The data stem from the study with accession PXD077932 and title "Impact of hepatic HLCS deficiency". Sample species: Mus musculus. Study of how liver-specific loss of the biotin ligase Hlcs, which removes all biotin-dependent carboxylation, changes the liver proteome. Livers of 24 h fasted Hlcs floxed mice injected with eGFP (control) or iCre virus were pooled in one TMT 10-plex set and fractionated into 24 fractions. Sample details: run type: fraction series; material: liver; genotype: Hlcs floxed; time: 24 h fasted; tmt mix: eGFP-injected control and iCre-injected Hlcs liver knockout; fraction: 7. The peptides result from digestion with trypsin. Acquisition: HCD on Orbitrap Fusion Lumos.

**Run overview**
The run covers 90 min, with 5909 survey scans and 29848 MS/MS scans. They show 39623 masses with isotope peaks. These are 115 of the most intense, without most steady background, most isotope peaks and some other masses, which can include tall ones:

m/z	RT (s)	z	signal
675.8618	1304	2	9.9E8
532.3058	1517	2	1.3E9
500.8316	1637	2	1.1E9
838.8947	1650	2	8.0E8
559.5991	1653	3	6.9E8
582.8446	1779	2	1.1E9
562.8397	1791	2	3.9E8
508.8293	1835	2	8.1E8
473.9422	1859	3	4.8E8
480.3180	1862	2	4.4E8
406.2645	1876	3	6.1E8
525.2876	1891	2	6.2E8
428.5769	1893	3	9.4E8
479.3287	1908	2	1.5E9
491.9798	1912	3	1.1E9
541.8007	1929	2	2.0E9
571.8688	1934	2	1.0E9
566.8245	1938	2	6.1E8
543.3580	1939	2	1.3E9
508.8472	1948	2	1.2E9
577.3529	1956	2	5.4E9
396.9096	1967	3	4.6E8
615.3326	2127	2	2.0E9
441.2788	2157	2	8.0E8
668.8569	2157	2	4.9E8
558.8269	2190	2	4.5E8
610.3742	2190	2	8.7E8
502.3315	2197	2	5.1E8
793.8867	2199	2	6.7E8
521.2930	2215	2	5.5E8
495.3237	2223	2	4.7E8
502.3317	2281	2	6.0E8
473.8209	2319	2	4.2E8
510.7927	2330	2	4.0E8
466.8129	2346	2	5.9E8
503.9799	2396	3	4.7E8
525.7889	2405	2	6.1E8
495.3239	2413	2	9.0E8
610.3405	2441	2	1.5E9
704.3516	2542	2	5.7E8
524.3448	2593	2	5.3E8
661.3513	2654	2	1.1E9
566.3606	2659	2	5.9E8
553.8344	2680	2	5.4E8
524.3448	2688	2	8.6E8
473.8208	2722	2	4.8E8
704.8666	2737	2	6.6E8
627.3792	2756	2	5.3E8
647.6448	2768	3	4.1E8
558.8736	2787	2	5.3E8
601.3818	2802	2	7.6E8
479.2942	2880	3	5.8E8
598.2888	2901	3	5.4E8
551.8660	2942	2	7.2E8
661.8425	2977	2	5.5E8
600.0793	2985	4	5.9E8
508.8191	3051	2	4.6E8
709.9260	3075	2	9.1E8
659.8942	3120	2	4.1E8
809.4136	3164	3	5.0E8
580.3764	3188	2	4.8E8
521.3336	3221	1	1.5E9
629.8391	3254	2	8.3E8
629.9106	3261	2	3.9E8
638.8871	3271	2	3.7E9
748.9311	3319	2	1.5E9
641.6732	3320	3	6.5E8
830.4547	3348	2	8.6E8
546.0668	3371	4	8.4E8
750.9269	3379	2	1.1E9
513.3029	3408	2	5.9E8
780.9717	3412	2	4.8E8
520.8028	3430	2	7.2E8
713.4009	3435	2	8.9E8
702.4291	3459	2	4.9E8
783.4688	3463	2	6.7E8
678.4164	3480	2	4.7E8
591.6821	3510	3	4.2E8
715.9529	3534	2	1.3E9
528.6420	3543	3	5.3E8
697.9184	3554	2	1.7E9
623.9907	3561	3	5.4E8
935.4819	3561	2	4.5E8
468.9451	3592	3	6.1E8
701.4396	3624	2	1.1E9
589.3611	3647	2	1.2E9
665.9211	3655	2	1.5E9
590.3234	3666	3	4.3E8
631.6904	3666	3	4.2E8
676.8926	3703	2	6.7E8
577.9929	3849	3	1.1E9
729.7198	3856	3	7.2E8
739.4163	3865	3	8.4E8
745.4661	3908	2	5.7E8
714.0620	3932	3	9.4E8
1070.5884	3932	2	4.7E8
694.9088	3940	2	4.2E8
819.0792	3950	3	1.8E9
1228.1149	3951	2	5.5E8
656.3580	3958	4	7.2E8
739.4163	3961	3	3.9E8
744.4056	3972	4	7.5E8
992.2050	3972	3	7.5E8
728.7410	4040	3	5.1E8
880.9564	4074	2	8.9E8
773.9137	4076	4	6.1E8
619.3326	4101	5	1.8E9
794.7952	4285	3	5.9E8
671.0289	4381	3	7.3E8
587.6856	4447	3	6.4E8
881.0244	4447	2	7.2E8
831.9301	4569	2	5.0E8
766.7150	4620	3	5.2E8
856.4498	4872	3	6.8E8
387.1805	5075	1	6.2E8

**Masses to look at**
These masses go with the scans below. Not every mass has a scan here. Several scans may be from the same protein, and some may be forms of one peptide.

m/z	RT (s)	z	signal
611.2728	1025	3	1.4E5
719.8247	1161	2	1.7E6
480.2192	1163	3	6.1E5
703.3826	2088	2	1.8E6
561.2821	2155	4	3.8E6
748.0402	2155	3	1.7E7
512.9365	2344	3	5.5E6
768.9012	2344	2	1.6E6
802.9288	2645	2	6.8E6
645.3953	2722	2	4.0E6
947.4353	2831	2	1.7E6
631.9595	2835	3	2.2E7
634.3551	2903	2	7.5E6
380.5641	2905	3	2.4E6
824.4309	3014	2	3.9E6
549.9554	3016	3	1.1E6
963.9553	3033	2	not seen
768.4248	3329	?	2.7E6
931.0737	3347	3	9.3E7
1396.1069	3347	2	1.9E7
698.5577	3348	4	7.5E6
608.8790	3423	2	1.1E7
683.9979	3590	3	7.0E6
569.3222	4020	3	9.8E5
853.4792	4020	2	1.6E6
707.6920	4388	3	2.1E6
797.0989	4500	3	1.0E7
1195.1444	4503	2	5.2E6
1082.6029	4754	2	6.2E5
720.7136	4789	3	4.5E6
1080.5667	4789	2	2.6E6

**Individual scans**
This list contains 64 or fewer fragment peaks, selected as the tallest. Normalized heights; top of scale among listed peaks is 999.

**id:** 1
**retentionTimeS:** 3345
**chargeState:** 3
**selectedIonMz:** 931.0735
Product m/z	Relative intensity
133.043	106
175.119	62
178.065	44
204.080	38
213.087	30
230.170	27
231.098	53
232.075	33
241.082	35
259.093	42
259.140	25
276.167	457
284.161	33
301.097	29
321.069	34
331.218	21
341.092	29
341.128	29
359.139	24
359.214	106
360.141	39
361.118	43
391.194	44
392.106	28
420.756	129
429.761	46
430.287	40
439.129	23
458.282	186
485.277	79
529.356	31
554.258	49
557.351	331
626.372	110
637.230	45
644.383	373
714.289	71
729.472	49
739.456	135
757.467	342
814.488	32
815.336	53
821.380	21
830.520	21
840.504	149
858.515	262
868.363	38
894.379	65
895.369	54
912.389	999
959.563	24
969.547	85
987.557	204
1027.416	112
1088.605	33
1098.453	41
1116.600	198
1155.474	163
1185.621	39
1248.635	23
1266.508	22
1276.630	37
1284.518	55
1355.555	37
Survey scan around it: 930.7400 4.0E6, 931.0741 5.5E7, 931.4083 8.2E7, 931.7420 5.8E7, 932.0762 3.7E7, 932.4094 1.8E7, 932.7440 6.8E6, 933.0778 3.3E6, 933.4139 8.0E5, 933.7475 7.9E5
Candidates:
1. (tmt)-EVVSLTEEC(cam)C(cam)AEGADPTC(cam)YDTR (99%)
From: Vitamin D-binding protein (Gc, P21614)
Peaks accounted for: 912.389: y(7); 276.167: y(2); 644.383: b(4); 757.467: b(5); 557.351: b(3); 858.515: b(6); 987.557: b(7); 1116.600: b(8); 458.282: b(2); 1155.474: y(10); 840.504: b(6)-H2O; 739.456: b(5)-H2O; 1027.416: y(8); 626.372: b(4)-H2O; 133.043: imm C(cam); 359.214: b(1); 969.547: b(7)-H2O; 714.289: y(5); 894.379: y(7)-H2O; 175.119: y(1); 1284.518: y(11); 895.369: y(7)-NH3; 815.336: y(6); 231.098: TE internal; 554.258: y(4); 729.472: a(5); 637.230: PTC(cam)YD internal; 391.194: y(3); 361.118: C(cam)AE internal; 259.093: EE internal; 1098.453: y(9); 430.287: a(2); 360.141: TEE internal; 204.080: C(cam)A-CO internal; 1276.630: b(9); 1355.555: y(12); 241.082: EE-H2O internal; 321.069: C(cam)C(cam) internal; 1088.605: a(8); 232.075: C(cam)A internal; 529.356: a(3); 213.087: DP internal; 341.128: PTC(cam)-H2O internal; 392.106: C(cam)C(cam)A internal; 230.170: cleaved tag; 259.140: y(2)-NH3; 959.563: a(7); 359.139: PTC(cam) internal; 439.129: C(cam)YD internal; 1248.635: a(9); 1266.508: y(11)-H2O; 331.218: a(1); 830.520: a(6)

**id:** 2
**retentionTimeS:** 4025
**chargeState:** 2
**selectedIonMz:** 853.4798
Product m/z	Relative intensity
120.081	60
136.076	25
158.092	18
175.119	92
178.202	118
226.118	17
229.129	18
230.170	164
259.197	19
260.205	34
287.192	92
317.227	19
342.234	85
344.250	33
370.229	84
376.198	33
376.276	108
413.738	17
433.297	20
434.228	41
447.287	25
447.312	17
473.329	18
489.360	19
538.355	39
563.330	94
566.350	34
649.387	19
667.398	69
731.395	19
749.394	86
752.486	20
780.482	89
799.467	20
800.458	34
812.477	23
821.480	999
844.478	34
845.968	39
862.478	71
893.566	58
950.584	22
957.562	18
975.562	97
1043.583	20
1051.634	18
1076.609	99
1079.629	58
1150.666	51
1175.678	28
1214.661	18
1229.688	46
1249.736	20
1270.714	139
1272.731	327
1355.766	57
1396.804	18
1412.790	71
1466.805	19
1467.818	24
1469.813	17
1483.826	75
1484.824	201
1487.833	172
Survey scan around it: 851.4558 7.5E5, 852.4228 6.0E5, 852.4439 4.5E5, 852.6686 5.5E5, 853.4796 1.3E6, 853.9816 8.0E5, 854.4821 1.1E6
Candidates:
1. (tmt)-GM(ox)PVTLIGEAVFAR (99%)
From: 6-phosphogluconate dehydrogenase, decarboxylating (Pgd, Q9DCD0)
Peaks accounted for: 821.480: prec-CH4SO^2; 1272.731: y(12); 230.170: cleaved tag; 1076.609: y(10); 975.562: y(9); 563.330: y(5); 175.119: y(1); 287.192: b(1); 780.482: b(6)-CH4SO; 749.394: y(7); 370.229: b(2)-CH4SO; 862.478: y(8); 667.398: b(5)-CH4SO; 120.081: imm F; 893.566: b(7)-CH4SO; 1079.629: b(9)-CH4SO; 1355.766: y(13)-CH4SO; 1150.666: b(10)-CH4SO; 434.228: b(2); 566.350: b(4)-CH4SO; 844.478: b(6); 376.198: y(3)-NH3; 1175.678: y(11); 950.584: b(8)-CH4SO; 1249.736: b(11)-CH4SO; 259.197: a(1); 731.395: b(5); 229.129: y(2)-NH3; 957.562: b(7); 1396.804: b(12)-CH4SO; 158.092: y(1)-NH3; 1214.661: b(10)

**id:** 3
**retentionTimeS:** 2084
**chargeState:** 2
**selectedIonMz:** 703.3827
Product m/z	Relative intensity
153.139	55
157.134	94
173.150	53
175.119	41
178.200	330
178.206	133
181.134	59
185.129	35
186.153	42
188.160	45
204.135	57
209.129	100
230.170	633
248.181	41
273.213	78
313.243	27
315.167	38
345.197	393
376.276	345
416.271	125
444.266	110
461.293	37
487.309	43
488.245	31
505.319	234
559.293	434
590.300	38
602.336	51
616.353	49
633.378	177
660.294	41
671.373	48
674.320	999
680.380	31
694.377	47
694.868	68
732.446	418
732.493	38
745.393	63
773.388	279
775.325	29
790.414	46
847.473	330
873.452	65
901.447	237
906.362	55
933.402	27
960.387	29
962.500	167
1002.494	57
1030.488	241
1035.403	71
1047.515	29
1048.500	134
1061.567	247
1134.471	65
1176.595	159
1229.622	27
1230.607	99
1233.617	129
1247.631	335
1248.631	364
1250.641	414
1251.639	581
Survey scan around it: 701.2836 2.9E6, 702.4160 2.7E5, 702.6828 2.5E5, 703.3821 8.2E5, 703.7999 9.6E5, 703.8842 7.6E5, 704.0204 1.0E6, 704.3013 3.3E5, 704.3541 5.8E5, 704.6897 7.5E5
Candidates:
1. (tmt)-DVDDVQEK(tmt) (99%)
From: Molybdopterin synthase catalytic subunit (Mocs2, Q9Z223)
Peaks accounted for: 674.320: b(4); 230.170: cleaved tag; 559.293: b(3); 732.446: y(4); 345.197: b(1); 376.276: y(1); 847.473: y(5); 773.388: b(5); 1061.567: y(7); 1030.488: b(7); 901.447: b(6); 505.319: y(2); 633.378: y(3); 962.500: y(6); 416.271: a(2); 444.266: b(2); 694.868: prec-NH3^2; 873.452: a(6); 745.393: a(5); 1002.494: a(7); 616.353: y(3)-NH3; 694.377: prec-H2O^2; 487.309: y(2)-H2O

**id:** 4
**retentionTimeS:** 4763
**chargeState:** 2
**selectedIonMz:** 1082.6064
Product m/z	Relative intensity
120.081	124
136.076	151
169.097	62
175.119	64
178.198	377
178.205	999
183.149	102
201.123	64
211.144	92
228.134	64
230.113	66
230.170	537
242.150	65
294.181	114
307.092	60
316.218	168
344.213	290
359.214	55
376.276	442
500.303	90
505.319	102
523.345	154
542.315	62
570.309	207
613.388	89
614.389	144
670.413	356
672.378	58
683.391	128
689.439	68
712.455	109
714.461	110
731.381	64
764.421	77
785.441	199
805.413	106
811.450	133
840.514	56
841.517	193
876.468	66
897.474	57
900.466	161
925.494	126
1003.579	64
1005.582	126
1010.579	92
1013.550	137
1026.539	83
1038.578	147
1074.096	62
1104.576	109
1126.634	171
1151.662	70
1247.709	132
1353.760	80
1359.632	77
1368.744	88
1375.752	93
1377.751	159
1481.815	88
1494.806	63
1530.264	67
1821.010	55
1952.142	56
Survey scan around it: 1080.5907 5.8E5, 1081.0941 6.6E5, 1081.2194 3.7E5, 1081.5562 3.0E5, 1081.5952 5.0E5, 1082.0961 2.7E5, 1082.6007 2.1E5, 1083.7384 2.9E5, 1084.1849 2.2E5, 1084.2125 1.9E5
Candidates:
1. (tmt)-NPELQNLLLDDFFK(tmt) (99%)
From: 6-phosphogluconate dehydrogenase, decarboxylating (Pgd, Q9DCD0)
Peaks accounted for: 230.170: cleaved tag; 376.276: y(1); 670.413: y(3); 344.213: b(1); 570.309: b(3); 785.441: y(4); 1126.634: y(7); 316.218: a(1); 900.466: y(5); 523.345: y(2); 1038.578: b(7); 1013.550: y(6); 811.450: b(5); 1247.709: b(9)-NH3; 683.391: b(4); 925.494: b(6); 120.081: imm F; 1010.579: a(7); 1481.815: y(10); 1353.760: y(9); 1151.662: b(8); 242.150: LQ internal; 228.134: NL internal; 1494.806: b(11); 1074.096: prec-NH3^2; 542.315: a(3); 1821.010: y(13)

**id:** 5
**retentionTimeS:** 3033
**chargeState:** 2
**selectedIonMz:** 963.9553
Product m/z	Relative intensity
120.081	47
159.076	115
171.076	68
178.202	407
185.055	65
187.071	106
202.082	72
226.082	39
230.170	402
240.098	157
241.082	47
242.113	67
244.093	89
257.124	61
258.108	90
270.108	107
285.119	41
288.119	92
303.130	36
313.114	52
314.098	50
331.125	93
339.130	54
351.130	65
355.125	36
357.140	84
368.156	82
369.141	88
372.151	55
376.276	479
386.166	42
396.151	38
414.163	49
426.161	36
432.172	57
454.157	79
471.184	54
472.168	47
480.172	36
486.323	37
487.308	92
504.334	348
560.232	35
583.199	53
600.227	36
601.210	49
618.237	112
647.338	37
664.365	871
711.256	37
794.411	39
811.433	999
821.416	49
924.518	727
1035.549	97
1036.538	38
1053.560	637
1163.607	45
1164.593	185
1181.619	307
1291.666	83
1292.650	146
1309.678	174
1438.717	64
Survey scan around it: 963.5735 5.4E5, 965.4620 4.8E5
Candidates:
1. DATSNEQQELFC(cam)QK(tmt) (99%)
From: Serine/threonine-protein phosphatase 2A 56 kDa regulatory subunit alpha isoform (Ppp2r5a, Q6PD03)
Peaks accounted for: 811.433: y(4); 664.365: y(3); 924.518: y(5); 1053.560: y(6); 376.276: y(1); 230.170: cleaved tag; 504.334: y(2); 1181.619: y(7); 1164.593: y(7)-NH3; 1309.678: y(8); 240.098: EQ-H2O internal; 1292.650: y(8)-NH3; 159.076: a(2); 618.237: b(6); 270.108: b(3)-H2O; 187.071: b(2); 1035.549: y(6)-H2O; 331.125: SNE internal; 288.119: b(3); 487.308: y(2)-NH3; 258.108: EQ internal; 244.093: NE internal; 357.140: b(4)-H2O; 1291.666: y(8)-H2O; 368.156: EQQ-H2O internal; 202.082: SN internal; 1438.717: y(9); 257.124: QQ internal; 432.172: TSNE internal; 372.151: NEQ internal; 471.184: b(5)-H2O; 313.114: SNE-H2O internal; 601.210: b(6)-NH3; 472.168: b(5)-NH3; 120.081: imm F; 1163.607: y(7)-H2O; 386.166: EQQ internal; 285.119: TSN-H2O internal; 226.082: NE-H2O internal; 794.411: y(4)-NH3; 1036.538: y(6)-NH3; 647.338: y(3)-NH3; 486.323: y(2)-H2O; 303.130: TSN internal; 600.227: b(6)-H2O

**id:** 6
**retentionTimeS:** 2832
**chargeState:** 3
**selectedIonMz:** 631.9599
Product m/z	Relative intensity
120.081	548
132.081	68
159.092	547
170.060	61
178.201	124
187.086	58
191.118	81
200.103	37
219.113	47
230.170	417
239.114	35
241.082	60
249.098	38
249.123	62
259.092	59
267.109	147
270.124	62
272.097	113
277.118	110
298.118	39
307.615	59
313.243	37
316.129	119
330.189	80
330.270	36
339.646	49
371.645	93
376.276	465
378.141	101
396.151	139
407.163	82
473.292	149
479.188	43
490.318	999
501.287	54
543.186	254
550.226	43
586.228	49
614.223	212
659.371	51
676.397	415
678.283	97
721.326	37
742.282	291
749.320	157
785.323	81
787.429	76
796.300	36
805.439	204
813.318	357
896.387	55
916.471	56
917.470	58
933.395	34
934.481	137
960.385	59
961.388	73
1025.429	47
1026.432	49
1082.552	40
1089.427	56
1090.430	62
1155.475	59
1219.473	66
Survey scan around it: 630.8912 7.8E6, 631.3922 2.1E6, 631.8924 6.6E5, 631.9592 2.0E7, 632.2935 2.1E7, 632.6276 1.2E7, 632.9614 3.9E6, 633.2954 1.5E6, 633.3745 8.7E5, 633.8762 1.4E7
Candidates:
1. HEEM(ox)AQAFEEWNK(tmt) (99%)
From: 6-phosphogluconate dehydrogenase, decarboxylating (Pgd, Q9DCD0)
Peaks accounted for: 490.318: y(2); 120.081: imm F; 159.092: imm W; 376.276: y(1); 230.170: cleaved tag; 676.397: y(3); 813.318: b(7); 742.282: b(6); 543.186: b(4); 614.223: b(5); 805.439: y(4); 749.320: b(7)-CH4SO; 473.292: y(2)-NH3; 267.109: b(2); 396.151: b(3); 934.481: y(5); 316.129: EW internal; 272.097: b(4)^2; 277.118: FE internal; 378.141: b(3)-H2O; 678.283: b(6)-CH4SO; 371.645: b(6)^2; 407.163: b(7)^2; 191.118: AF-CO internal; 785.323: a(7); 330.189: y(3)-NH3^2; 787.429: y(4)-H2O; 249.123: FE-CO internal; 1090.430: b(9) 13C; 241.082: EE-H2O internal; 960.385: b(8); 259.092: EE internal; 307.615: b(5)^2; 917.470: y(5)-H2O 13C; 1089.427: b(9); 916.471: y(5)-H2O; 896.387: b(8)-CH4SO; 659.371: y(3)-NH3; 586.228: a(5); 1026.432: b(9)-CH4SO 13C; 1025.429: b(9)-CH4SO; 219.113: AF internal; 550.226: b(5)-CH4SO; 479.188: b(4)-CH4SO; 298.118: EW-H2O internal; 249.098: b(2)-H2O; 200.103: AQ internal; 796.300: b(7)-NH3; 239.114: a(2)

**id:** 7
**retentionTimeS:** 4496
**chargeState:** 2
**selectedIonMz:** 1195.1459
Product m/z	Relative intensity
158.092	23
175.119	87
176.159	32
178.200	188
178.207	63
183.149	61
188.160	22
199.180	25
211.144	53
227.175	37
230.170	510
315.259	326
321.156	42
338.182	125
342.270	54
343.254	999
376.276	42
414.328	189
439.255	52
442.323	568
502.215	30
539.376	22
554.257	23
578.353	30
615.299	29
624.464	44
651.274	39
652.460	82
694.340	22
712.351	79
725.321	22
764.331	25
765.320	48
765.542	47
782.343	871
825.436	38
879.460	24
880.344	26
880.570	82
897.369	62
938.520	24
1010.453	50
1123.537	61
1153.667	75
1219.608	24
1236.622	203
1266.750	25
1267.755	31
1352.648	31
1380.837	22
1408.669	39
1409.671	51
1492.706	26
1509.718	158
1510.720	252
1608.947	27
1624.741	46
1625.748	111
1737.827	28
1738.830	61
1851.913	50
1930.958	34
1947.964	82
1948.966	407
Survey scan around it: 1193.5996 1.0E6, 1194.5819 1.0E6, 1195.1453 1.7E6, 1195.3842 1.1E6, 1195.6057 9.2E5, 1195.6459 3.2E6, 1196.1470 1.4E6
Candidates:
1. (tmt)-LVPLLDTGDIIIDGGNSEYR (99%)
From: 6-phosphogluconate dehydrogenase, decarboxylating (Pgd, Q9DCD0)
Peaks accounted for: 343.254: b(1); 782.343: y(7); 442.323: b(2); 230.170: cleaved tag; 315.259: a(1); 1510.720: y(14) 13C; 1236.622: y(11); 414.328: a(2); 1509.718: y(14); 338.182: y(2); 175.119: y(1); 652.460: b(4); 880.570: b(6); 1947.964: y(18); 1153.667: b(9); 897.369: y(8); 183.149: PL-CO internal; 1123.537: y(10); 211.144: PL internal; 439.255: PLLD internal; 1409.671: y(13) 13C; 1010.453: y(9); 765.320: y(7)-NH3; 765.542: b(5); 1624.741: y(15); 624.464: a(4); 321.156: y(2)-NH3; 1408.669: y(13); 651.274: y(5)-NH3; 227.175: LL internal; 1267.755: b(10) 13C; 1737.827: y(16); 880.344: y(8)-NH3; 764.331: y(7)-H2O; 199.180: LL-CO internal; 1266.750: b(10); 554.257: y(4); 158.092: y(1)-NH3; 539.376: b(3); 725.321: y(6)

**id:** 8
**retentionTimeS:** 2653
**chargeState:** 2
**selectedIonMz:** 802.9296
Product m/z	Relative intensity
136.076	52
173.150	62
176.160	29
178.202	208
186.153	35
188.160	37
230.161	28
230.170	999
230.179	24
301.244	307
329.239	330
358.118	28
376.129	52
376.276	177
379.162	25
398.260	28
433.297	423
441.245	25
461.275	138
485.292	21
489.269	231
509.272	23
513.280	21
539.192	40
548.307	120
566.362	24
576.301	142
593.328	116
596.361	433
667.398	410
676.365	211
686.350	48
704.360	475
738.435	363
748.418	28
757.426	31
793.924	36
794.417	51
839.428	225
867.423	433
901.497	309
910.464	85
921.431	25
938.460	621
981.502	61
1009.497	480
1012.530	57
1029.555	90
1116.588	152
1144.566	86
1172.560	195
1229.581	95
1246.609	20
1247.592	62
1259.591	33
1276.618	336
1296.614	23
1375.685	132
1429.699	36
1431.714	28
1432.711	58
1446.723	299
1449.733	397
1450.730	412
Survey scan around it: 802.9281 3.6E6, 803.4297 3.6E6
Candidates:
1. (tmt)-VC(cam)SQYAAYGK(tmt) (99%)
From: Vitamin D-binding protein (Gc, P21614)
Peaks accounted for: 230.170: cleaved tag; 938.460: b(6); 1009.497: b(7); 704.360: b(4); 867.423: b(5); 596.361: y(3); 433.297: y(2); 667.398: y(4); 738.435: y(5); 1276.618: y(9); 329.239: b(1); 901.497: y(6); 301.244: a(1); 489.269: b(2); 839.428: a(5); 676.365: a(4); 1172.560: b(8); 376.276: y(1); 1116.588: y(8); 576.301: b(3); 461.275: a(2); 548.307: a(3); 1229.581: b(9); 1029.555: y(7); 1144.566: a(8); 910.464: a(6); 981.502: a(7); 1012.530: y(7)-NH3; 136.076: imm Y; 376.129: C(cam)SQ internal; 794.417: prec-NH3^2; 686.350: b(4)-H2O; 539.192: C(cam)SQY internal; 793.924: prec-H2O^2; 1259.591: y(9)-NH3; 358.118: C(cam)SQ-H2O internal; 379.162: SQY internal; 921.431: b(6)-NH3

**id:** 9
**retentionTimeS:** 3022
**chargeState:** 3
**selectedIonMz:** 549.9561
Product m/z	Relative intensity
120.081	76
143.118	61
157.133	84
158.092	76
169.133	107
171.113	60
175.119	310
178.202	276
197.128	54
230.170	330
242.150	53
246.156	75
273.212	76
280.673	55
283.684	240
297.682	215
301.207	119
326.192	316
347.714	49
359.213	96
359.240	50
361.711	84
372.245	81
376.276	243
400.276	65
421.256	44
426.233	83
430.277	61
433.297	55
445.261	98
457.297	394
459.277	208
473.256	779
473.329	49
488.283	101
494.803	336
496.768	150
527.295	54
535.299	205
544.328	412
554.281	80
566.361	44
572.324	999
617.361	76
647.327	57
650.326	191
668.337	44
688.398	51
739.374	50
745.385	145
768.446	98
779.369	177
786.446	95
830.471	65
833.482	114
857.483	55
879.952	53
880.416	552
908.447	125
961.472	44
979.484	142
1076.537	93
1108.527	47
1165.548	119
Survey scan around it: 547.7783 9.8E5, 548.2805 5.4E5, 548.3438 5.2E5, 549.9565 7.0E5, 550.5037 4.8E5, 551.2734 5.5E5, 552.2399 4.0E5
Candidates:
1. (tmt)-ENVPVTEDNFVR (99%)
From: Quinone oxidoreductase-like protein 1 (Cryzl1, Q921W4)
Peaks accounted for: 572.324: b(3); 473.256: b(2); 880.416: y(7); 544.328: a(3); 230.170: cleaved tag; 175.119: y(1); 535.299: y(4); 650.326: y(5); 779.369: y(6); 979.484: y(8); 169.133: VP-CO internal; 445.261: a(2); 768.446: b(5); 359.213: b(1); 1076.537: y(9); 120.081: imm F; 158.092: y(1)-NH3; 197.128: VP internal; 961.472: y(8)-H2O; 421.256: y(3)

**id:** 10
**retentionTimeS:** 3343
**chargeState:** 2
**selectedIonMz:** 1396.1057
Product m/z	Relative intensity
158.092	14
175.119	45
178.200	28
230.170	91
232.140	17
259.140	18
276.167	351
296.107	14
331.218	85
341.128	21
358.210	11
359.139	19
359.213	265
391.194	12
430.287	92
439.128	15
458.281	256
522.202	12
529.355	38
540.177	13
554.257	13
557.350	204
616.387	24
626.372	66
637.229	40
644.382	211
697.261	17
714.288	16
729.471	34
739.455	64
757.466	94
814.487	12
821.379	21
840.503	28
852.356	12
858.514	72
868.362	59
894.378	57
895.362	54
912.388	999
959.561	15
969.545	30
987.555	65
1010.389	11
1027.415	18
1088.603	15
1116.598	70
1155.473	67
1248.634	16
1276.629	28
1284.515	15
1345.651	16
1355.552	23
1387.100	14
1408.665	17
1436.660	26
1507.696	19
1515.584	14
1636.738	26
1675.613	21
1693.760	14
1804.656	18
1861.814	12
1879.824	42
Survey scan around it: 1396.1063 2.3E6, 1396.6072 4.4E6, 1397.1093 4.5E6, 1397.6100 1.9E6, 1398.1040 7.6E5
Same neutral mass as scan 1, at another charge and at about the same time. The peaks in common include that scan's y(3), y(4), y(5), y(7), y(8), y(10), y(11) and y(12).
Candidates:
1. (tmt)-EVVSLTEEC(cam)C(cam)AEGADPTC(cam)YDTR (99%)
From: Vitamin D-binding protein (Gc, P21614)
Peaks accounted for: 912.388: y(7); 276.167: y(2); 359.213: b(1); 458.281: b(2); 644.382: b(4); 557.350: b(3); 757.466: b(5); 430.287: a(2); 230.170: cleaved tag; 331.218: a(1); 858.514: b(6); 1116.598: b(8); 1155.473: y(10); 626.372: b(4)-H2O; 987.555: b(7); 739.455: b(5)-H2O; 894.378: y(7)-H2O; 895.362: y(7)-NH3; 175.119: y(1); 1879.824: b(15); 637.229: PTC(cam)YD internal; 529.355: a(3); 729.471: a(5); 969.545: b(7)-H2O; 1276.629: b(9); 840.503: b(6)-H2O; 1636.738: b(12); 1436.660: b(10); 616.387: a(4); 1355.552: y(12); 341.128: PTC(cam)-H2O internal; 1675.613: y(14); 359.139: PTC(cam) internal; 1507.696: b(11); 1027.415: y(8); 259.140: y(2)-NH3; 1804.656: y(15); 697.261: y(5)-NH3; 1408.665: a(10); 714.288: y(5); 1248.634: a(9); 1284.515: y(11); 1088.603: a(8); 439.128: C(cam)YD internal; 959.561: a(7); 1387.100: prec-H2O^2; 1515.584: y(13); 1693.760: b(13); 158.092: y(1)-NH3; 540.177: TC(cam)YD internal; 554.257: y(4); 1861.814: b(15)-H2O; 522.202: PTC(cam)Y internal; 391.194: y(3); 1010.389: y(8)-NH3

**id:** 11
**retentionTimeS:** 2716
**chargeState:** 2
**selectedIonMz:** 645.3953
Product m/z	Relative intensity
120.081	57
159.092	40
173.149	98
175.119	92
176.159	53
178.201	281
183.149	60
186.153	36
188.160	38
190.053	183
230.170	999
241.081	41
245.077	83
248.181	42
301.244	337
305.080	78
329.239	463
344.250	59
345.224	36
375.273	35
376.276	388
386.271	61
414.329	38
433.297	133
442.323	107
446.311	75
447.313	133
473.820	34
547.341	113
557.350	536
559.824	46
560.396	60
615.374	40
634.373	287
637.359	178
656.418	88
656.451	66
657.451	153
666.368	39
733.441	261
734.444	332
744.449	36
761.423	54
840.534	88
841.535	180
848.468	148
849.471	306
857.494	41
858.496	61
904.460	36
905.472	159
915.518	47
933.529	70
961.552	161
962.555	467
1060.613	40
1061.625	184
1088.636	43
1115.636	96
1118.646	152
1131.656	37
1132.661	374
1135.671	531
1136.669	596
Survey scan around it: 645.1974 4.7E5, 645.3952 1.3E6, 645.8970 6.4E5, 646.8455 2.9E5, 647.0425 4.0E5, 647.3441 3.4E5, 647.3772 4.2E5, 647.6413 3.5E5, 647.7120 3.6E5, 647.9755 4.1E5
Candidates:
1. (tmt)-VIDVSNGK(tmt) (99%)
From: Quinone oxidoreductase-like protein 1 (Cryzl1, Q921W4)
Peaks accounted for: 230.170: cleaved tag; 557.350: b(3); 329.239: b(1); 376.276: y(1); 301.244: a(1); 634.373: y(4); 733.441: y(5); 961.552: y(7); 848.468: y(6); 433.297: y(2); 547.341: y(3); 442.323: b(2); 656.418: b(4); 857.494: b(6); 414.329: a(2)

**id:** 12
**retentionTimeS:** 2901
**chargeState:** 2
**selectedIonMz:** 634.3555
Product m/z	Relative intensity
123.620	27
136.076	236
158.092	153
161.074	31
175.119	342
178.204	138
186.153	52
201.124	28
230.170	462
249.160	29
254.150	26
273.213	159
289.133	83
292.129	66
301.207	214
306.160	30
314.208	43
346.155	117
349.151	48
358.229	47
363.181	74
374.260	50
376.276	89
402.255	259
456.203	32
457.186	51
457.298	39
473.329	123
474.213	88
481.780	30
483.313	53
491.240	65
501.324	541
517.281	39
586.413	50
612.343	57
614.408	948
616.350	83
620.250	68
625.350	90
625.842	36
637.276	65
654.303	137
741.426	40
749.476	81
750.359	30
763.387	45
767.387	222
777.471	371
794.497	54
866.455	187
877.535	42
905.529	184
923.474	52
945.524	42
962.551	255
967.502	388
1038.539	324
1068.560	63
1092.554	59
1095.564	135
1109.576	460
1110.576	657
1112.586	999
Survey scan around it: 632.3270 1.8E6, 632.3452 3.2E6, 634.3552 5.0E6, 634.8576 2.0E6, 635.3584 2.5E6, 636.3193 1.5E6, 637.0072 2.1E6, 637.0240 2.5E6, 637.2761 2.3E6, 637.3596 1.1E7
Candidates:
1. (tmt)-ATVLYQGMR (99%)
From: Beta-2-glycoprotein 1 (Apoh, Q01339)
Peaks accounted for: 614.408: b(4); 501.324: b(3); 230.170: cleaved tag; 967.502: y(8); 777.471: b(5); 175.119: y(1); 402.255: b(2); 962.551: b(7); 136.076: imm Y; 767.387: y(6); 301.207: b(1); 866.455: y(7); 905.529: b(6); 273.213: a(1); 158.092: y(1)-NH3; 654.303: y(5); 473.329: a(3); 346.155: y(3)-NH3; 625.350: prec-H2O^2; 474.213: y(4)-NH3; 289.133: y(2)-NH3; 749.476: a(5); 363.181: y(3); 292.129: YQ internal; 637.276: y(5)-NH3; 491.240: y(4); 483.313: b(3)-H2O; 374.260: a(2); 586.413: a(4); 349.151: YQG internal; 314.208: TVL internal; 877.535: a(6); 945.524: b(7)-NH3; 625.842: prec-NH3^2; 750.359: y(6)-NH3; 306.160: y(2); 201.124: TV internal

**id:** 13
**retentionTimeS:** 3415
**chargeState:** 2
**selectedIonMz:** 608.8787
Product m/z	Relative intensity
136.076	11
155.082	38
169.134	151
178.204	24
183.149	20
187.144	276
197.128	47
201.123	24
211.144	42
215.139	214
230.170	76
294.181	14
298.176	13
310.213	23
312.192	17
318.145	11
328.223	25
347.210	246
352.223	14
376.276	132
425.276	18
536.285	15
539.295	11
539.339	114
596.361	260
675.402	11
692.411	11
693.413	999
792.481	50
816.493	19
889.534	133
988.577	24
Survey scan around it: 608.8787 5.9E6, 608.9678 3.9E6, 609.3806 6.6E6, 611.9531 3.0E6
Candidates:
1. TLLPVPGYK(tmt) (99%)
From: Valine--tRNA ligase (Vars1, Q9Z1Q9)
Peaks accounted for: 693.413: y(4); 187.144: a(2); 596.361: y(3); 347.210: y(4)^2; 215.139: b(2); 889.534: y(6); 376.276: y(1); 539.339: y(2); 230.170: cleaved tag; 792.481: y(5); 197.128: b(2)-H2O; 211.144: LP internal; 155.082: PG internal; 328.223: b(3); 310.213: b(3)-H2O; 183.149: LP-CO internal; 425.276: b(4); 294.181: PVP internal; 136.076: imm Y; 675.402: y(4)-H2O; 318.145: PGY internal

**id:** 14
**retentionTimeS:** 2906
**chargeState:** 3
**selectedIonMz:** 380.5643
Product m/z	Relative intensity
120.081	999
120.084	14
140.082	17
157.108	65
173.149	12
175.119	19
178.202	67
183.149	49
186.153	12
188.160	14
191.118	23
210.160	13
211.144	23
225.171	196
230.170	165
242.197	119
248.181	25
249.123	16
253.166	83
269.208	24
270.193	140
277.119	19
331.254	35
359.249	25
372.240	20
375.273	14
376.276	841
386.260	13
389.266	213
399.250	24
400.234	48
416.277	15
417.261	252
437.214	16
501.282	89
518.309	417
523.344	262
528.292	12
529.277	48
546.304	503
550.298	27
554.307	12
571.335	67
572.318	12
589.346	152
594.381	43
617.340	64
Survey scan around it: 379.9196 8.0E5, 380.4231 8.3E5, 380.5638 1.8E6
Candidates:
1. RIFEAFK(tmt) (99%)
From: Splicing factor 3B subunit 2 (Sf3b2, Q3UJB0)
Peaks accounted for: 120.081: imm F; 376.276: y(1); 546.304: b(4); 518.309: a(4); 523.344: y(2); 417.261: b(3); 389.266: a(3); 230.170: cleaved tag; 589.346: a(5); 270.193: b(2); 242.197: a(2); 253.166: b(2)-NH3; 617.340: b(5); 529.277: b(4)-NH3; 400.234: b(3)-NH3; 594.381: y(3); 359.249: y(1)-NH3; 399.250: b(3)-H2O; 277.119: FE internal; 249.123: FE-CO internal; 528.292: b(4)-H2O

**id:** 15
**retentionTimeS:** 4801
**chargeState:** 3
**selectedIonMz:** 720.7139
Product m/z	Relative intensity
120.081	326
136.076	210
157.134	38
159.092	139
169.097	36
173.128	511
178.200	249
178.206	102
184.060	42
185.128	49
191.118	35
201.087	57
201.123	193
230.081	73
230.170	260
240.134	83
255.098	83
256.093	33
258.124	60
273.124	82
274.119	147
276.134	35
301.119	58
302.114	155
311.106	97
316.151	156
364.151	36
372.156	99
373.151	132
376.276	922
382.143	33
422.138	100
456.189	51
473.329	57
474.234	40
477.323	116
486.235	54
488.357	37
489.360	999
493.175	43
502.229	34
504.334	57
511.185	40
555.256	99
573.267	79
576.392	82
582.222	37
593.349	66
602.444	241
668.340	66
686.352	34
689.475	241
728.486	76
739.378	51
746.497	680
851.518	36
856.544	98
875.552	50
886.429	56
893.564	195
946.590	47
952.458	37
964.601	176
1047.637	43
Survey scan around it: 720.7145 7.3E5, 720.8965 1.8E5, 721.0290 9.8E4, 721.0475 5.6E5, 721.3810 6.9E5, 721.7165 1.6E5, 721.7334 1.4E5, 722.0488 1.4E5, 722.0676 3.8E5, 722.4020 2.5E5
Candidates:
1. TVDWALAEYM(ox)AFGSLLK(tmt) (99%)
From: 2-oxoglutarate dehydrogenase complex component E1 (Ogdh, Q60597)
Peaks accounted for: 489.360: y(2); 376.276: y(1); 746.497: y(5); 173.128: a(2); 120.081: imm F; 230.170: cleaved tag; 602.444: y(3); 689.475: y(4); 136.076: imm Y; 893.564: y(6); 201.123: b(2); 964.601: y(7); 316.151: b(3); 302.114: DW internal; 274.119: DW-CO internal; 159.092: imm W; 373.151: DWA internal; 555.256: b(5)-H2O; 311.106: YM(ox) internal; 573.267: b(5); 728.486: y(5)-H2O; 668.340: b(6)-H2O; 258.124: WA internal; 201.087: AE internal; 886.429: b(8); 486.235: DWAL internal; 739.378: b(7)-H2O; 875.552: y(6)-H2O; 185.128: AL internal; 946.590: y(7)-H2O; 1047.637: y(8)-CH4SO; 474.234: a(4); 511.185: AEYM(ox) internal; 157.134: AL-CO internal; 364.151: AEY internal; 276.134: AFG internal; 502.229: b(4); 686.352: b(6); 382.143: YM(ox)A internal

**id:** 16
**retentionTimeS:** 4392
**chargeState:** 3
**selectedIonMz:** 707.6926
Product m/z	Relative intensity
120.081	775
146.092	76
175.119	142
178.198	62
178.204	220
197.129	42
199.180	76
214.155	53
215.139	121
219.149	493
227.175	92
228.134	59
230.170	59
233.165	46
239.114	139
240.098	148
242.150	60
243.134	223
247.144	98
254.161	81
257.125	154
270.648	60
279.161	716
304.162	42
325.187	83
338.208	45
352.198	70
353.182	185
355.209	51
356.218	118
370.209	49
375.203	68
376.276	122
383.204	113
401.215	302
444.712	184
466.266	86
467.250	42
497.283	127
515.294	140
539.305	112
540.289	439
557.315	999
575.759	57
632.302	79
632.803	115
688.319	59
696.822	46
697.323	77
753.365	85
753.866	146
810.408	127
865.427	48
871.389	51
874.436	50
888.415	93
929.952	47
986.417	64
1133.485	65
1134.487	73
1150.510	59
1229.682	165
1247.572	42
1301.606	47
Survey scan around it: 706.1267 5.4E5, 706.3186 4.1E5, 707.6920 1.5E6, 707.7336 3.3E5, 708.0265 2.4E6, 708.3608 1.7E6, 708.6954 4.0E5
Candidates:
1. FVQQLLELFDSEDPRER (99%)
From: Serine/threonine-protein phosphatase 2A 56 kDa regulatory subunit alpha isoform (Ppp2r5a, Q6PD03)
Peaks accounted for: 557.315: y(4); 120.081: imm F; 279.161: y(4)^2; 219.149: a(2); 540.289: y(4)-NH3; 243.134: LE internal; 444.712: y(7)^2; 257.125: QQ internal; 753.866: y(12)^2 13C; 175.119: y(1); 215.139: LE-CO internal; 356.218: LLE internal; 632.803: y(10)^2 13C; 383.204: PRE internal; 539.305: y(4)-H2O; 247.144: b(2); 888.415: y(7); 227.175: LL internal; 753.365: y(12)^2; 254.161: PR internal; 632.302: y(10)^2; 697.323: y(11)^2 13C; 199.180: LL-CO internal; 1134.487: y(9)-NH3 13C; 375.203: b(3); 1133.485: y(9)-NH3; 986.417: y(8)-NH3; 242.150: QL internal; 270.648: y(4)-NH3^2; 228.134: VQ internal; 1150.510: y(9); 575.759: y(9)^2; 214.155: QL-CO internal; 871.389: y(7)-NH3; 370.209: QQL internal; 865.427: y(14)-NH3^2; 696.822: y(11)^2; 338.208: LLE-H2O internal; 304.162: y(2)

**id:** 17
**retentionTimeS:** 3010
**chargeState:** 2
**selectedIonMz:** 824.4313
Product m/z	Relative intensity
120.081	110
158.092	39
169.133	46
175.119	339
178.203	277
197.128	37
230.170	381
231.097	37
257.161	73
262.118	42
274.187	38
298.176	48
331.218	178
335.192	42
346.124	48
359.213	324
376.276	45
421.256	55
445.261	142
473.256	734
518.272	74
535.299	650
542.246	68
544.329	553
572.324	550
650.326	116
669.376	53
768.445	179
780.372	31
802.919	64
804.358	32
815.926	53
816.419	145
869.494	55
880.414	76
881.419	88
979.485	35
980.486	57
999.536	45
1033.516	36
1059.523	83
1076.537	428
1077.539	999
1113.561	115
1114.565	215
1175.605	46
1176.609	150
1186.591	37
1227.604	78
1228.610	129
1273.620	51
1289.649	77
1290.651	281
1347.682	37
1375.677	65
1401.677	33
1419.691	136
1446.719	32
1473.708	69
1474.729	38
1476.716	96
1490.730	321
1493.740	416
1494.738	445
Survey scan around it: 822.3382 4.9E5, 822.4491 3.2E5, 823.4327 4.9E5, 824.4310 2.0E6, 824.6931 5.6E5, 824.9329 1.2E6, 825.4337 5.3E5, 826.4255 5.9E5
Same neutral mass as scan 9, in a different charge state and at about the same time. Shared peaks include scan 9's b(5), y(1), y(3), y(4), y(5), y(7), y(8) and y(9).
Candidates:
1. (tmt)-ENVPVTEDNFVR (99%)
From: Quinone oxidoreductase-like protein 1 (Cryzl1, Q921W4)
Peaks accounted for: 473.256: b(2); 535.299: y(4); 544.329: a(3); 572.324: b(3); 1076.537: y(9); 230.170: cleaved tag; 175.119: y(1); 359.213: b(1); 768.445: b(5); 331.218: a(1); 445.261: a(2); 650.326: y(5); 1113.561: b(8); 120.081: imm F; 1227.604: b(9); 1289.649: y(11); 880.414: y(7); 518.272: y(4)-NH3; 257.161: y(2)-NH3; 542.246: PVTED internal; 869.494: b(6); 421.256: y(3); 669.376: b(4); 298.176: PVT internal; 346.124: TED internal; 169.133: VP-CO internal; 1175.605: y(10); 262.118: NF internal; 158.092: y(1)-NH3; 274.187: y(2); 231.097: TE internal; 197.128: VP internal; 979.485: y(8)

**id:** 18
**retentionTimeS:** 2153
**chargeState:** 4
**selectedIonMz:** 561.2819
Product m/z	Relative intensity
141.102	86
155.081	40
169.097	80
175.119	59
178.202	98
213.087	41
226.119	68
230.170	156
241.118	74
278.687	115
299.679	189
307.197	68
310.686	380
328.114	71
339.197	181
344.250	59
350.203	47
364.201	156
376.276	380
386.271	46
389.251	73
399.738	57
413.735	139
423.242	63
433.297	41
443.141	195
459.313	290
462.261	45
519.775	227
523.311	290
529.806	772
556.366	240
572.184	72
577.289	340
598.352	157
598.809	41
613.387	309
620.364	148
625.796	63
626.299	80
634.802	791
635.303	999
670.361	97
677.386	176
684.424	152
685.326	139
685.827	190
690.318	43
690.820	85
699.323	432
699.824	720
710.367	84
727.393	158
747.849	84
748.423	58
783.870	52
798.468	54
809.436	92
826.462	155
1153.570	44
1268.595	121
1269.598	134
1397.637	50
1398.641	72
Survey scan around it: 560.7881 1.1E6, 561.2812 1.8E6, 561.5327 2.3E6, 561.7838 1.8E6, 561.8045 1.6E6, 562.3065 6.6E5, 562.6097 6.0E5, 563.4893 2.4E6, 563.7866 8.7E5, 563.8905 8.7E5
Candidates:
1. (tmt)-RPDEVPDDDEPAGPM(ox)K(tmt) (99%)
From: Neuroplastin (Nptn, P97300)
Peaks accounted for: 635.303: b(9)^2 13C; 634.802: b(9)^2; 699.824: y(11)-H2O^2; 699.323: b(10)^2; 310.686: y(3)^2; 376.276: y(1); 577.289: b(8)^2; 613.387: y(4)-CH4SO; 459.313: y(2)-CH4SO; 523.311: y(2); 556.366: y(3)-CH4SO; 519.775: b(7)^2; 443.141: PDDD internal; 299.679: b(3)^2; 339.197: y(4)^2; 677.386: y(4); 727.393: b(4); 598.352: b(3); 230.170: cleaved tag; 364.201: b(4)^2; 826.462: b(5); 684.424: y(5)-CH4SO; 620.364: y(3); 413.735: b(5)^2; 1269.598: b(9) 13C; 1268.595: b(9); 278.687: y(3)-CH4SO^2; 809.436: b(5)-NH3; 141.102: PA-CO internal; 747.849: b(11)^2; 710.367: b(4)-NH3; 626.299: b(9)-H2O^2 13C; 169.097: PA internal; 1398.641: y(11)-H2O; 572.184: PDDDE internal; 328.114: PDD internal; 307.197: y(4)-CH4SO^2; 226.119: PAG internal; 423.242: y(6)^2; 625.796: b(9)-H2O^2; 748.423: y(5); 798.468: a(5); 1397.637: b(10); 386.271: b(1); 462.261: b(6)^2; 1153.570: b(8); 690.318: b(10)-H2O^2; 213.087: PD internal; 155.081: GP internal

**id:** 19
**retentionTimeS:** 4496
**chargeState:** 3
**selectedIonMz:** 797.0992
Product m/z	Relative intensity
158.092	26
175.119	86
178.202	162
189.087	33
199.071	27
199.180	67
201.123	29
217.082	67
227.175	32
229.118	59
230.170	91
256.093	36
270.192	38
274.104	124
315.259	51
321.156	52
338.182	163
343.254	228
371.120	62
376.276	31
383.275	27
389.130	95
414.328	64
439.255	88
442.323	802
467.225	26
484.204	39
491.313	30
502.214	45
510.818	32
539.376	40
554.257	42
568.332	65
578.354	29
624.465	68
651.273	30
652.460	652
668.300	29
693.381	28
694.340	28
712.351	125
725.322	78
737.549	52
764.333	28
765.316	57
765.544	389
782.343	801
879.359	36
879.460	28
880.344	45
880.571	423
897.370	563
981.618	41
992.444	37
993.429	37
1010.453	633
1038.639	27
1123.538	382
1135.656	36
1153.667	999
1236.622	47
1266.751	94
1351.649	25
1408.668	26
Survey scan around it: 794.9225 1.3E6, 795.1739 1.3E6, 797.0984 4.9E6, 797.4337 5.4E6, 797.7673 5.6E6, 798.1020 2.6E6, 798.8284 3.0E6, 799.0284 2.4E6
The same neutral mass as scan 7, in a different charge state and at about the same time. The peaks in common include that scan's y(4), y(6), y(7), y(8), y(9), y(10), y(11) and y(13).
Candidates:
1. (tmt)-LVPLLDTGDIIIDGGNSEYR (99%)
From: 6-phosphogluconate dehydrogenase, decarboxylating (Pgd, Q9DCD0)
Peaks accounted for: 1153.667: b(9); 442.323: b(2); 782.343: y(7); 652.460: b(4); 1010.453: y(9); 897.370: y(8); 880.571: b(6); 765.544: b(5); 1123.538: y(10); 343.254: b(1); 338.182: y(2); 274.104: DTG internal; 389.130: DTGD internal; 1266.751: b(10); 230.170: cleaved tag; 439.255: PLLD internal; 175.119: y(1); 725.322: y(6); 624.465: a(4); 217.082: DT internal; 199.180: LL-CO internal; 414.328: a(2); 229.118: LD internal; 765.316: y(7)-NH3; 737.549: a(5); 321.156: y(2)-NH3; 315.259: a(1); 1236.622: y(11); 880.344: y(8)-NH3; 554.257: y(4); 981.618: b(7); 539.376: b(3); 992.444: y(9)-H2O; 993.429: y(9)-NH3; 1135.656: b(9)-H2O; 256.093: DTG-H2O internal; 879.359: y(8)-H2O; 189.087: DT-CO internal; 227.175: LL internal; 651.273: y(5)-NH3; 668.300: y(5); 201.123: LD-CO internal; 764.333: y(7)-H2O; 199.071: DT-H2O internal; 1038.639: b(8); 158.092: y(1)-NH3; 467.225: y(3); 1408.668: y(13); 1351.649: y(12)

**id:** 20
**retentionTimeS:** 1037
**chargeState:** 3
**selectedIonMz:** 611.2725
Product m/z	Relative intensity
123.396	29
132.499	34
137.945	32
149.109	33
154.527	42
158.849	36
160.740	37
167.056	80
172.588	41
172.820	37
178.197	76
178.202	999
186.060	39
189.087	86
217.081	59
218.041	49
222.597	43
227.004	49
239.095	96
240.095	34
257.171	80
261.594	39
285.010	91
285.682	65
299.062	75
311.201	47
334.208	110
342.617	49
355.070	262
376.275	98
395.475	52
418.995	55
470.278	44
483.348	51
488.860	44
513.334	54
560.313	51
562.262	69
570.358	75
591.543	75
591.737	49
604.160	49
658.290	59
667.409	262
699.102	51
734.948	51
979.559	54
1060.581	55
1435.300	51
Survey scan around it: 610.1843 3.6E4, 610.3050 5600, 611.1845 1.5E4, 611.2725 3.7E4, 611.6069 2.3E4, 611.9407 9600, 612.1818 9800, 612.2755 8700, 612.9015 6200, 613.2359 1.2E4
Candidates: no peptide assigned

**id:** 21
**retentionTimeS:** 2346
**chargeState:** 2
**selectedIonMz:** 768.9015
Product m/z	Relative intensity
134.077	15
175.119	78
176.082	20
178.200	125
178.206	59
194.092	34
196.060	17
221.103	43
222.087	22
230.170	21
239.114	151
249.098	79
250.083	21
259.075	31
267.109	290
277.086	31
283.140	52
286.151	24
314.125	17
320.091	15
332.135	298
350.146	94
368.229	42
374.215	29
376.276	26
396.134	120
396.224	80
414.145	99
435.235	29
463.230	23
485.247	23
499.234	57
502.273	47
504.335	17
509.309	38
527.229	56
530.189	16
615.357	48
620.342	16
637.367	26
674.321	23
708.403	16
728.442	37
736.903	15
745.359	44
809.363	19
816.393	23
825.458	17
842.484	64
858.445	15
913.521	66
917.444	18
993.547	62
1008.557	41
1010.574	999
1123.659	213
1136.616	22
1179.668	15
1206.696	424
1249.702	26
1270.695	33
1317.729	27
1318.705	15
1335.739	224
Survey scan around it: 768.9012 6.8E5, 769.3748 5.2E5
Candidates:
1. HEM(ox)LPANLIQAQR (99%)
From: 6-phosphogluconate dehydrogenase, decarboxylating (Pgd, Q9DCD0)
Peaks accounted for: 1010.574: y(9); 1206.696: y(11)-CH4SO; 267.109: b(2); 1335.739: y(12)-CH4SO; 1123.659: y(10); 239.114: a(2); 396.134: b(3)-H2O; 414.145: b(3); 350.146: b(3)-CH4SO; 396.224: LPAN internal; 249.098: b(2)-H2O; 175.119: y(1); 913.521: y(8); 842.484: y(7); 993.547: y(9)-NH3; 499.234: a(4); 527.229: b(4); 283.140: PAN internal; 615.357: y(5); 502.273: y(4); 745.359: b(7)-CH4SO; 509.309: PANLI internal; 728.442: y(6); 1270.695: y(11); 259.075: EM(ox)-H2O internal; 277.086: EM(ox) internal; 374.215: y(3); 637.367: PANLIQ internal; 286.151: y(2)-NH3; 485.247: y(4)-NH3; 463.230: b(4)-CH4SO; 809.363: b(7); 825.458: y(7)-NH3; 858.445: b(8)-CH4SO; 736.903: prec-CH4SO^2

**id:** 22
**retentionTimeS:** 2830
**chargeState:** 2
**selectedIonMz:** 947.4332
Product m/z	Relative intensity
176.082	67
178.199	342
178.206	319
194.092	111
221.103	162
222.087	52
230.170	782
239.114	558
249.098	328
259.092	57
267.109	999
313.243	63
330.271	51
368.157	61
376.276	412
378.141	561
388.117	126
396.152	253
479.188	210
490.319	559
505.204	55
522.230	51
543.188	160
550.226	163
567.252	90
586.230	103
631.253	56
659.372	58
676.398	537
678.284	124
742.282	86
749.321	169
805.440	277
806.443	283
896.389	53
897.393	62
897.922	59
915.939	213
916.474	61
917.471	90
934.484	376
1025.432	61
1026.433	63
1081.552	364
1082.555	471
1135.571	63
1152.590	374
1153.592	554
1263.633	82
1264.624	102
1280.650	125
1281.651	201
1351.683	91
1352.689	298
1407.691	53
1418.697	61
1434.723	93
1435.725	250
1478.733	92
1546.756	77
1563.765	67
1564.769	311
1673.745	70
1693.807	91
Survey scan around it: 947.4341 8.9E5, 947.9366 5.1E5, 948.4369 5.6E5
The same neutral mass as scan 6, at another charge and at about the same time. Recurring here: that scan's b(3), b(4), b(6), y(1), y(2), y(3), y(4) and y(5).
Candidates:
1. HEEM(ox)AQAFEEWNK(tmt) (99%)
From: 6-phosphogluconate dehydrogenase, decarboxylating (Pgd, Q9DCD0)
Peaks accounted for: 267.109: b(2); 230.170: cleaved tag; 378.141: b(3)-H2O; 490.319: y(2); 239.114: a(2); 676.398: y(3); 1082.555: y(6) 13C; 376.276: y(1); 934.484: y(5); 1152.590: y(7); 1081.552: y(6); 249.098: b(2)-H2O; 806.443: y(4) 13C; 805.440: y(4); 396.152: b(3); 479.188: b(4)-CH4SO; 749.321: b(7)-CH4SO; 550.226: b(5)-CH4SO; 543.188: b(4); 1280.650: y(8); 678.284: b(6)-CH4SO; 1434.723: y(10)-CH4SO; 1351.683: y(9); 742.282: b(6); 1263.633: y(8)-NH3; 1563.765: y(11)-CH4SO; 1026.433: b(9)-CH4SO 13C; 1135.571: y(7)-NH3; 1025.432: b(9)-CH4SO; 916.474: y(5)-H2O; 368.157: a(3); 659.372: y(3)-NH3; 259.092: EE internal; 896.389: b(8)-CH4SO

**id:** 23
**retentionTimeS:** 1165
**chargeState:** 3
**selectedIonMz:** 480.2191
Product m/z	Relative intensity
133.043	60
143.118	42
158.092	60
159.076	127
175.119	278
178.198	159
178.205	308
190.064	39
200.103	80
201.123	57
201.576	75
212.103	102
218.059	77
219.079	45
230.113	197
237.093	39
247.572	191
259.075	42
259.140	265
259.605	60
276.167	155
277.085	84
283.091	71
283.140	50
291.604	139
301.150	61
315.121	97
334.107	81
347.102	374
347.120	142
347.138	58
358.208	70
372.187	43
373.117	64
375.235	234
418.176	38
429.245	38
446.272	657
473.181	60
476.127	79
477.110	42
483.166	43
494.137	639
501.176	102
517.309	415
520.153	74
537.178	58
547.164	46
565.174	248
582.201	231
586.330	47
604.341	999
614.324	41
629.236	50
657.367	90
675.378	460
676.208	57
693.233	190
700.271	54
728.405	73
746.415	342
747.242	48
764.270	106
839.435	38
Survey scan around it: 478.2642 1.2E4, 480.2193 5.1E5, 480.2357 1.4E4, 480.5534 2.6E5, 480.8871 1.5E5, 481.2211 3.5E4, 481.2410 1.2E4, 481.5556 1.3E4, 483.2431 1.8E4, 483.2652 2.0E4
Candidates:
1. C(cam)GEM(ox)AQAASAAVTR (99%)
From: Valine--tRNA ligase (Vars1, Q9Z1Q9)
Peaks accounted for: 604.341: y(6); 446.272: y(4); 494.137: b(4); 675.378: y(7); 517.309: y(5); 347.102: b(3); 746.415: y(8); 175.119: y(1); 259.140: y(2)-NH3; 565.174: b(5); 375.235: y(3); 230.113: AAS internal; 693.233: b(6); 276.167: y(2); 159.076: AS internal; 764.270: b(7); 501.176: b(5)-CH4SO; 212.103: AAS-H2O internal; 657.367: y(7)-H2O; 277.085: EM(ox) internal; 334.107: GEM(ox) internal; 200.103: AQ internal; 476.127: b(4)-H2O; 218.059: b(2); 728.405: y(8)-H2O; 358.208: y(3)-NH3; 301.150: AASA internal; 133.043: a(1); 158.092: y(1)-NH3; 347.138: M(ox)AQ internal; 537.178: a(5); 201.123: VT internal; 676.208: b(6)-NH3; 700.271: b(7)-CH4SO; 629.236: b(6)-CH4SO; 747.242: b(7)-NH3; 586.330: y(6)-H2O; 547.164: b(5)-H2O; 219.079: M(ox)A internal; 259.075: EM(ox)-H2O internal; 190.064: a(2); 429.245: y(4)-NH3; 418.176: M(ox)AQA internal

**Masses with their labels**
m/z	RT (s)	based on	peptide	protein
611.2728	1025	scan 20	no label	-
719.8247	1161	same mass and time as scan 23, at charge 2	C(cam)GEM(ox)AQAASAAVTR	Vars1
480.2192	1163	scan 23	C(cam)GEM(ox)AQAASAAVTR	Vars1
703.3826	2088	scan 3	(tmt)-DVDDVQEK(tmt)	Mocs2
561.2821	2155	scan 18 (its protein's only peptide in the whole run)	(tmt)-RPDEVPDDDEPAGPM(ox)K(tmt)	Nptn (rests on one peptide)
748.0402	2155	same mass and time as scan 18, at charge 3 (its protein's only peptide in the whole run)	(tmt)-RPDEVPDDDEPAGPM(ox)K(tmt)	Nptn (rests on one peptide)
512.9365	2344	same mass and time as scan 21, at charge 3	HEM(ox)LPANLIQAQR	Pgd
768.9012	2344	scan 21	HEM(ox)LPANLIQAQR	Pgd
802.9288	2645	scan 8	(tmt)-VC(cam)SQYAAYGK(tmt)	Gc
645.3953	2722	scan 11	(tmt)-VIDVSNGK(tmt)	Cryzl1
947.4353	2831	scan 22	HEEM(ox)AQAFEEWNK(tmt)	Pgd
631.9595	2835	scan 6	HEEM(ox)AQAFEEWNK(tmt)	Pgd
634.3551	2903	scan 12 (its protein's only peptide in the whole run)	(tmt)-ATVLYQGMR	Apoh (rests on one peptide)
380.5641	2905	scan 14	RIFEAFK(tmt)	Sf3b2
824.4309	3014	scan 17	(tmt)-ENVPVTEDNFVR	Cryzl1
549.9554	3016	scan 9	(tmt)-ENVPVTEDNFVR	Cryzl1
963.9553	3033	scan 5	DATSNEQQELFC(cam)QK(tmt)	Ppp2r5a
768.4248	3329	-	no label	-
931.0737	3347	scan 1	(tmt)-EVVSLTEEC(cam)C(cam)AEGADPTC(cam)YDTR	Gc
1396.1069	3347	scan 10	(tmt)-EVVSLTEEC(cam)C(cam)AEGADPTC(cam)YDTR	Gc
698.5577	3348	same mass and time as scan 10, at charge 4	(tmt)-EVVSLTEEC(cam)C(cam)AEGADPTC(cam)YDTR	Gc
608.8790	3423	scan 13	TLLPVPGYK(tmt)	Vars1
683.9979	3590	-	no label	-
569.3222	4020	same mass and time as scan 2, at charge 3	(tmt)-GM(ox)PVTLIGEAVFAR	Pgd
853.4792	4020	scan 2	(tmt)-GM(ox)PVTLIGEAVFAR	Pgd
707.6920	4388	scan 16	FVQQLLELFDSEDPRER	Ppp2r5a
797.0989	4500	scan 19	(tmt)-LVPLLDTGDIIIDGGNSEYR	Pgd
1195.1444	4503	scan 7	(tmt)-LVPLLDTGDIIIDGGNSEYR	Pgd
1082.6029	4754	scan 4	(tmt)-NPELQNLLLDDFFK(tmt)	Pgd
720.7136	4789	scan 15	TVDWALAEYM(ox)AFGSLLK(tmt)	Ogdh
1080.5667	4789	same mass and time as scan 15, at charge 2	TVDWALAEYM(ox)AFGSLLK(tmt)	Ogdh

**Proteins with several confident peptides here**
- Scans 1, 8 and 10: 2 peptides of Vitamin D-binding protein (Gc, P21614). These scans cover residues 66-87 and 219-228 of its 476 residues.
- Scans 2, 4, 6, 7, 19, 21 and 22: 5 peptides of 6-phosphogluconate dehydrogenase, decarboxylating (Pgd, Q9DCD0). These scans cover residues 88-107, 213-225, 275-288, 383-396 and 435-447 of its 483 residues.
- Scans 5 and 16: 2 peptides of Serine/threonine-protein phosphatase 2A 56 kDa regulatory subunit alpha isoform (Ppp2r5a, Q6PD03). These scans cover residues 61-74 and 188-204 of its 486 residues.
- Scans 9, 11 and 17: 2 peptides of Quinone oxidoreductase-like protein 1 (Cryzl1, Q921W4). These scans cover residues 23-34 and 195-202 of its 348 residues.
- Scans 13 and 23: 2 peptides of Valine--tRNA ligase (Vars1, Q9Z1Q9). These scans cover residues 498-506 and 681-694 of its 1263 residues.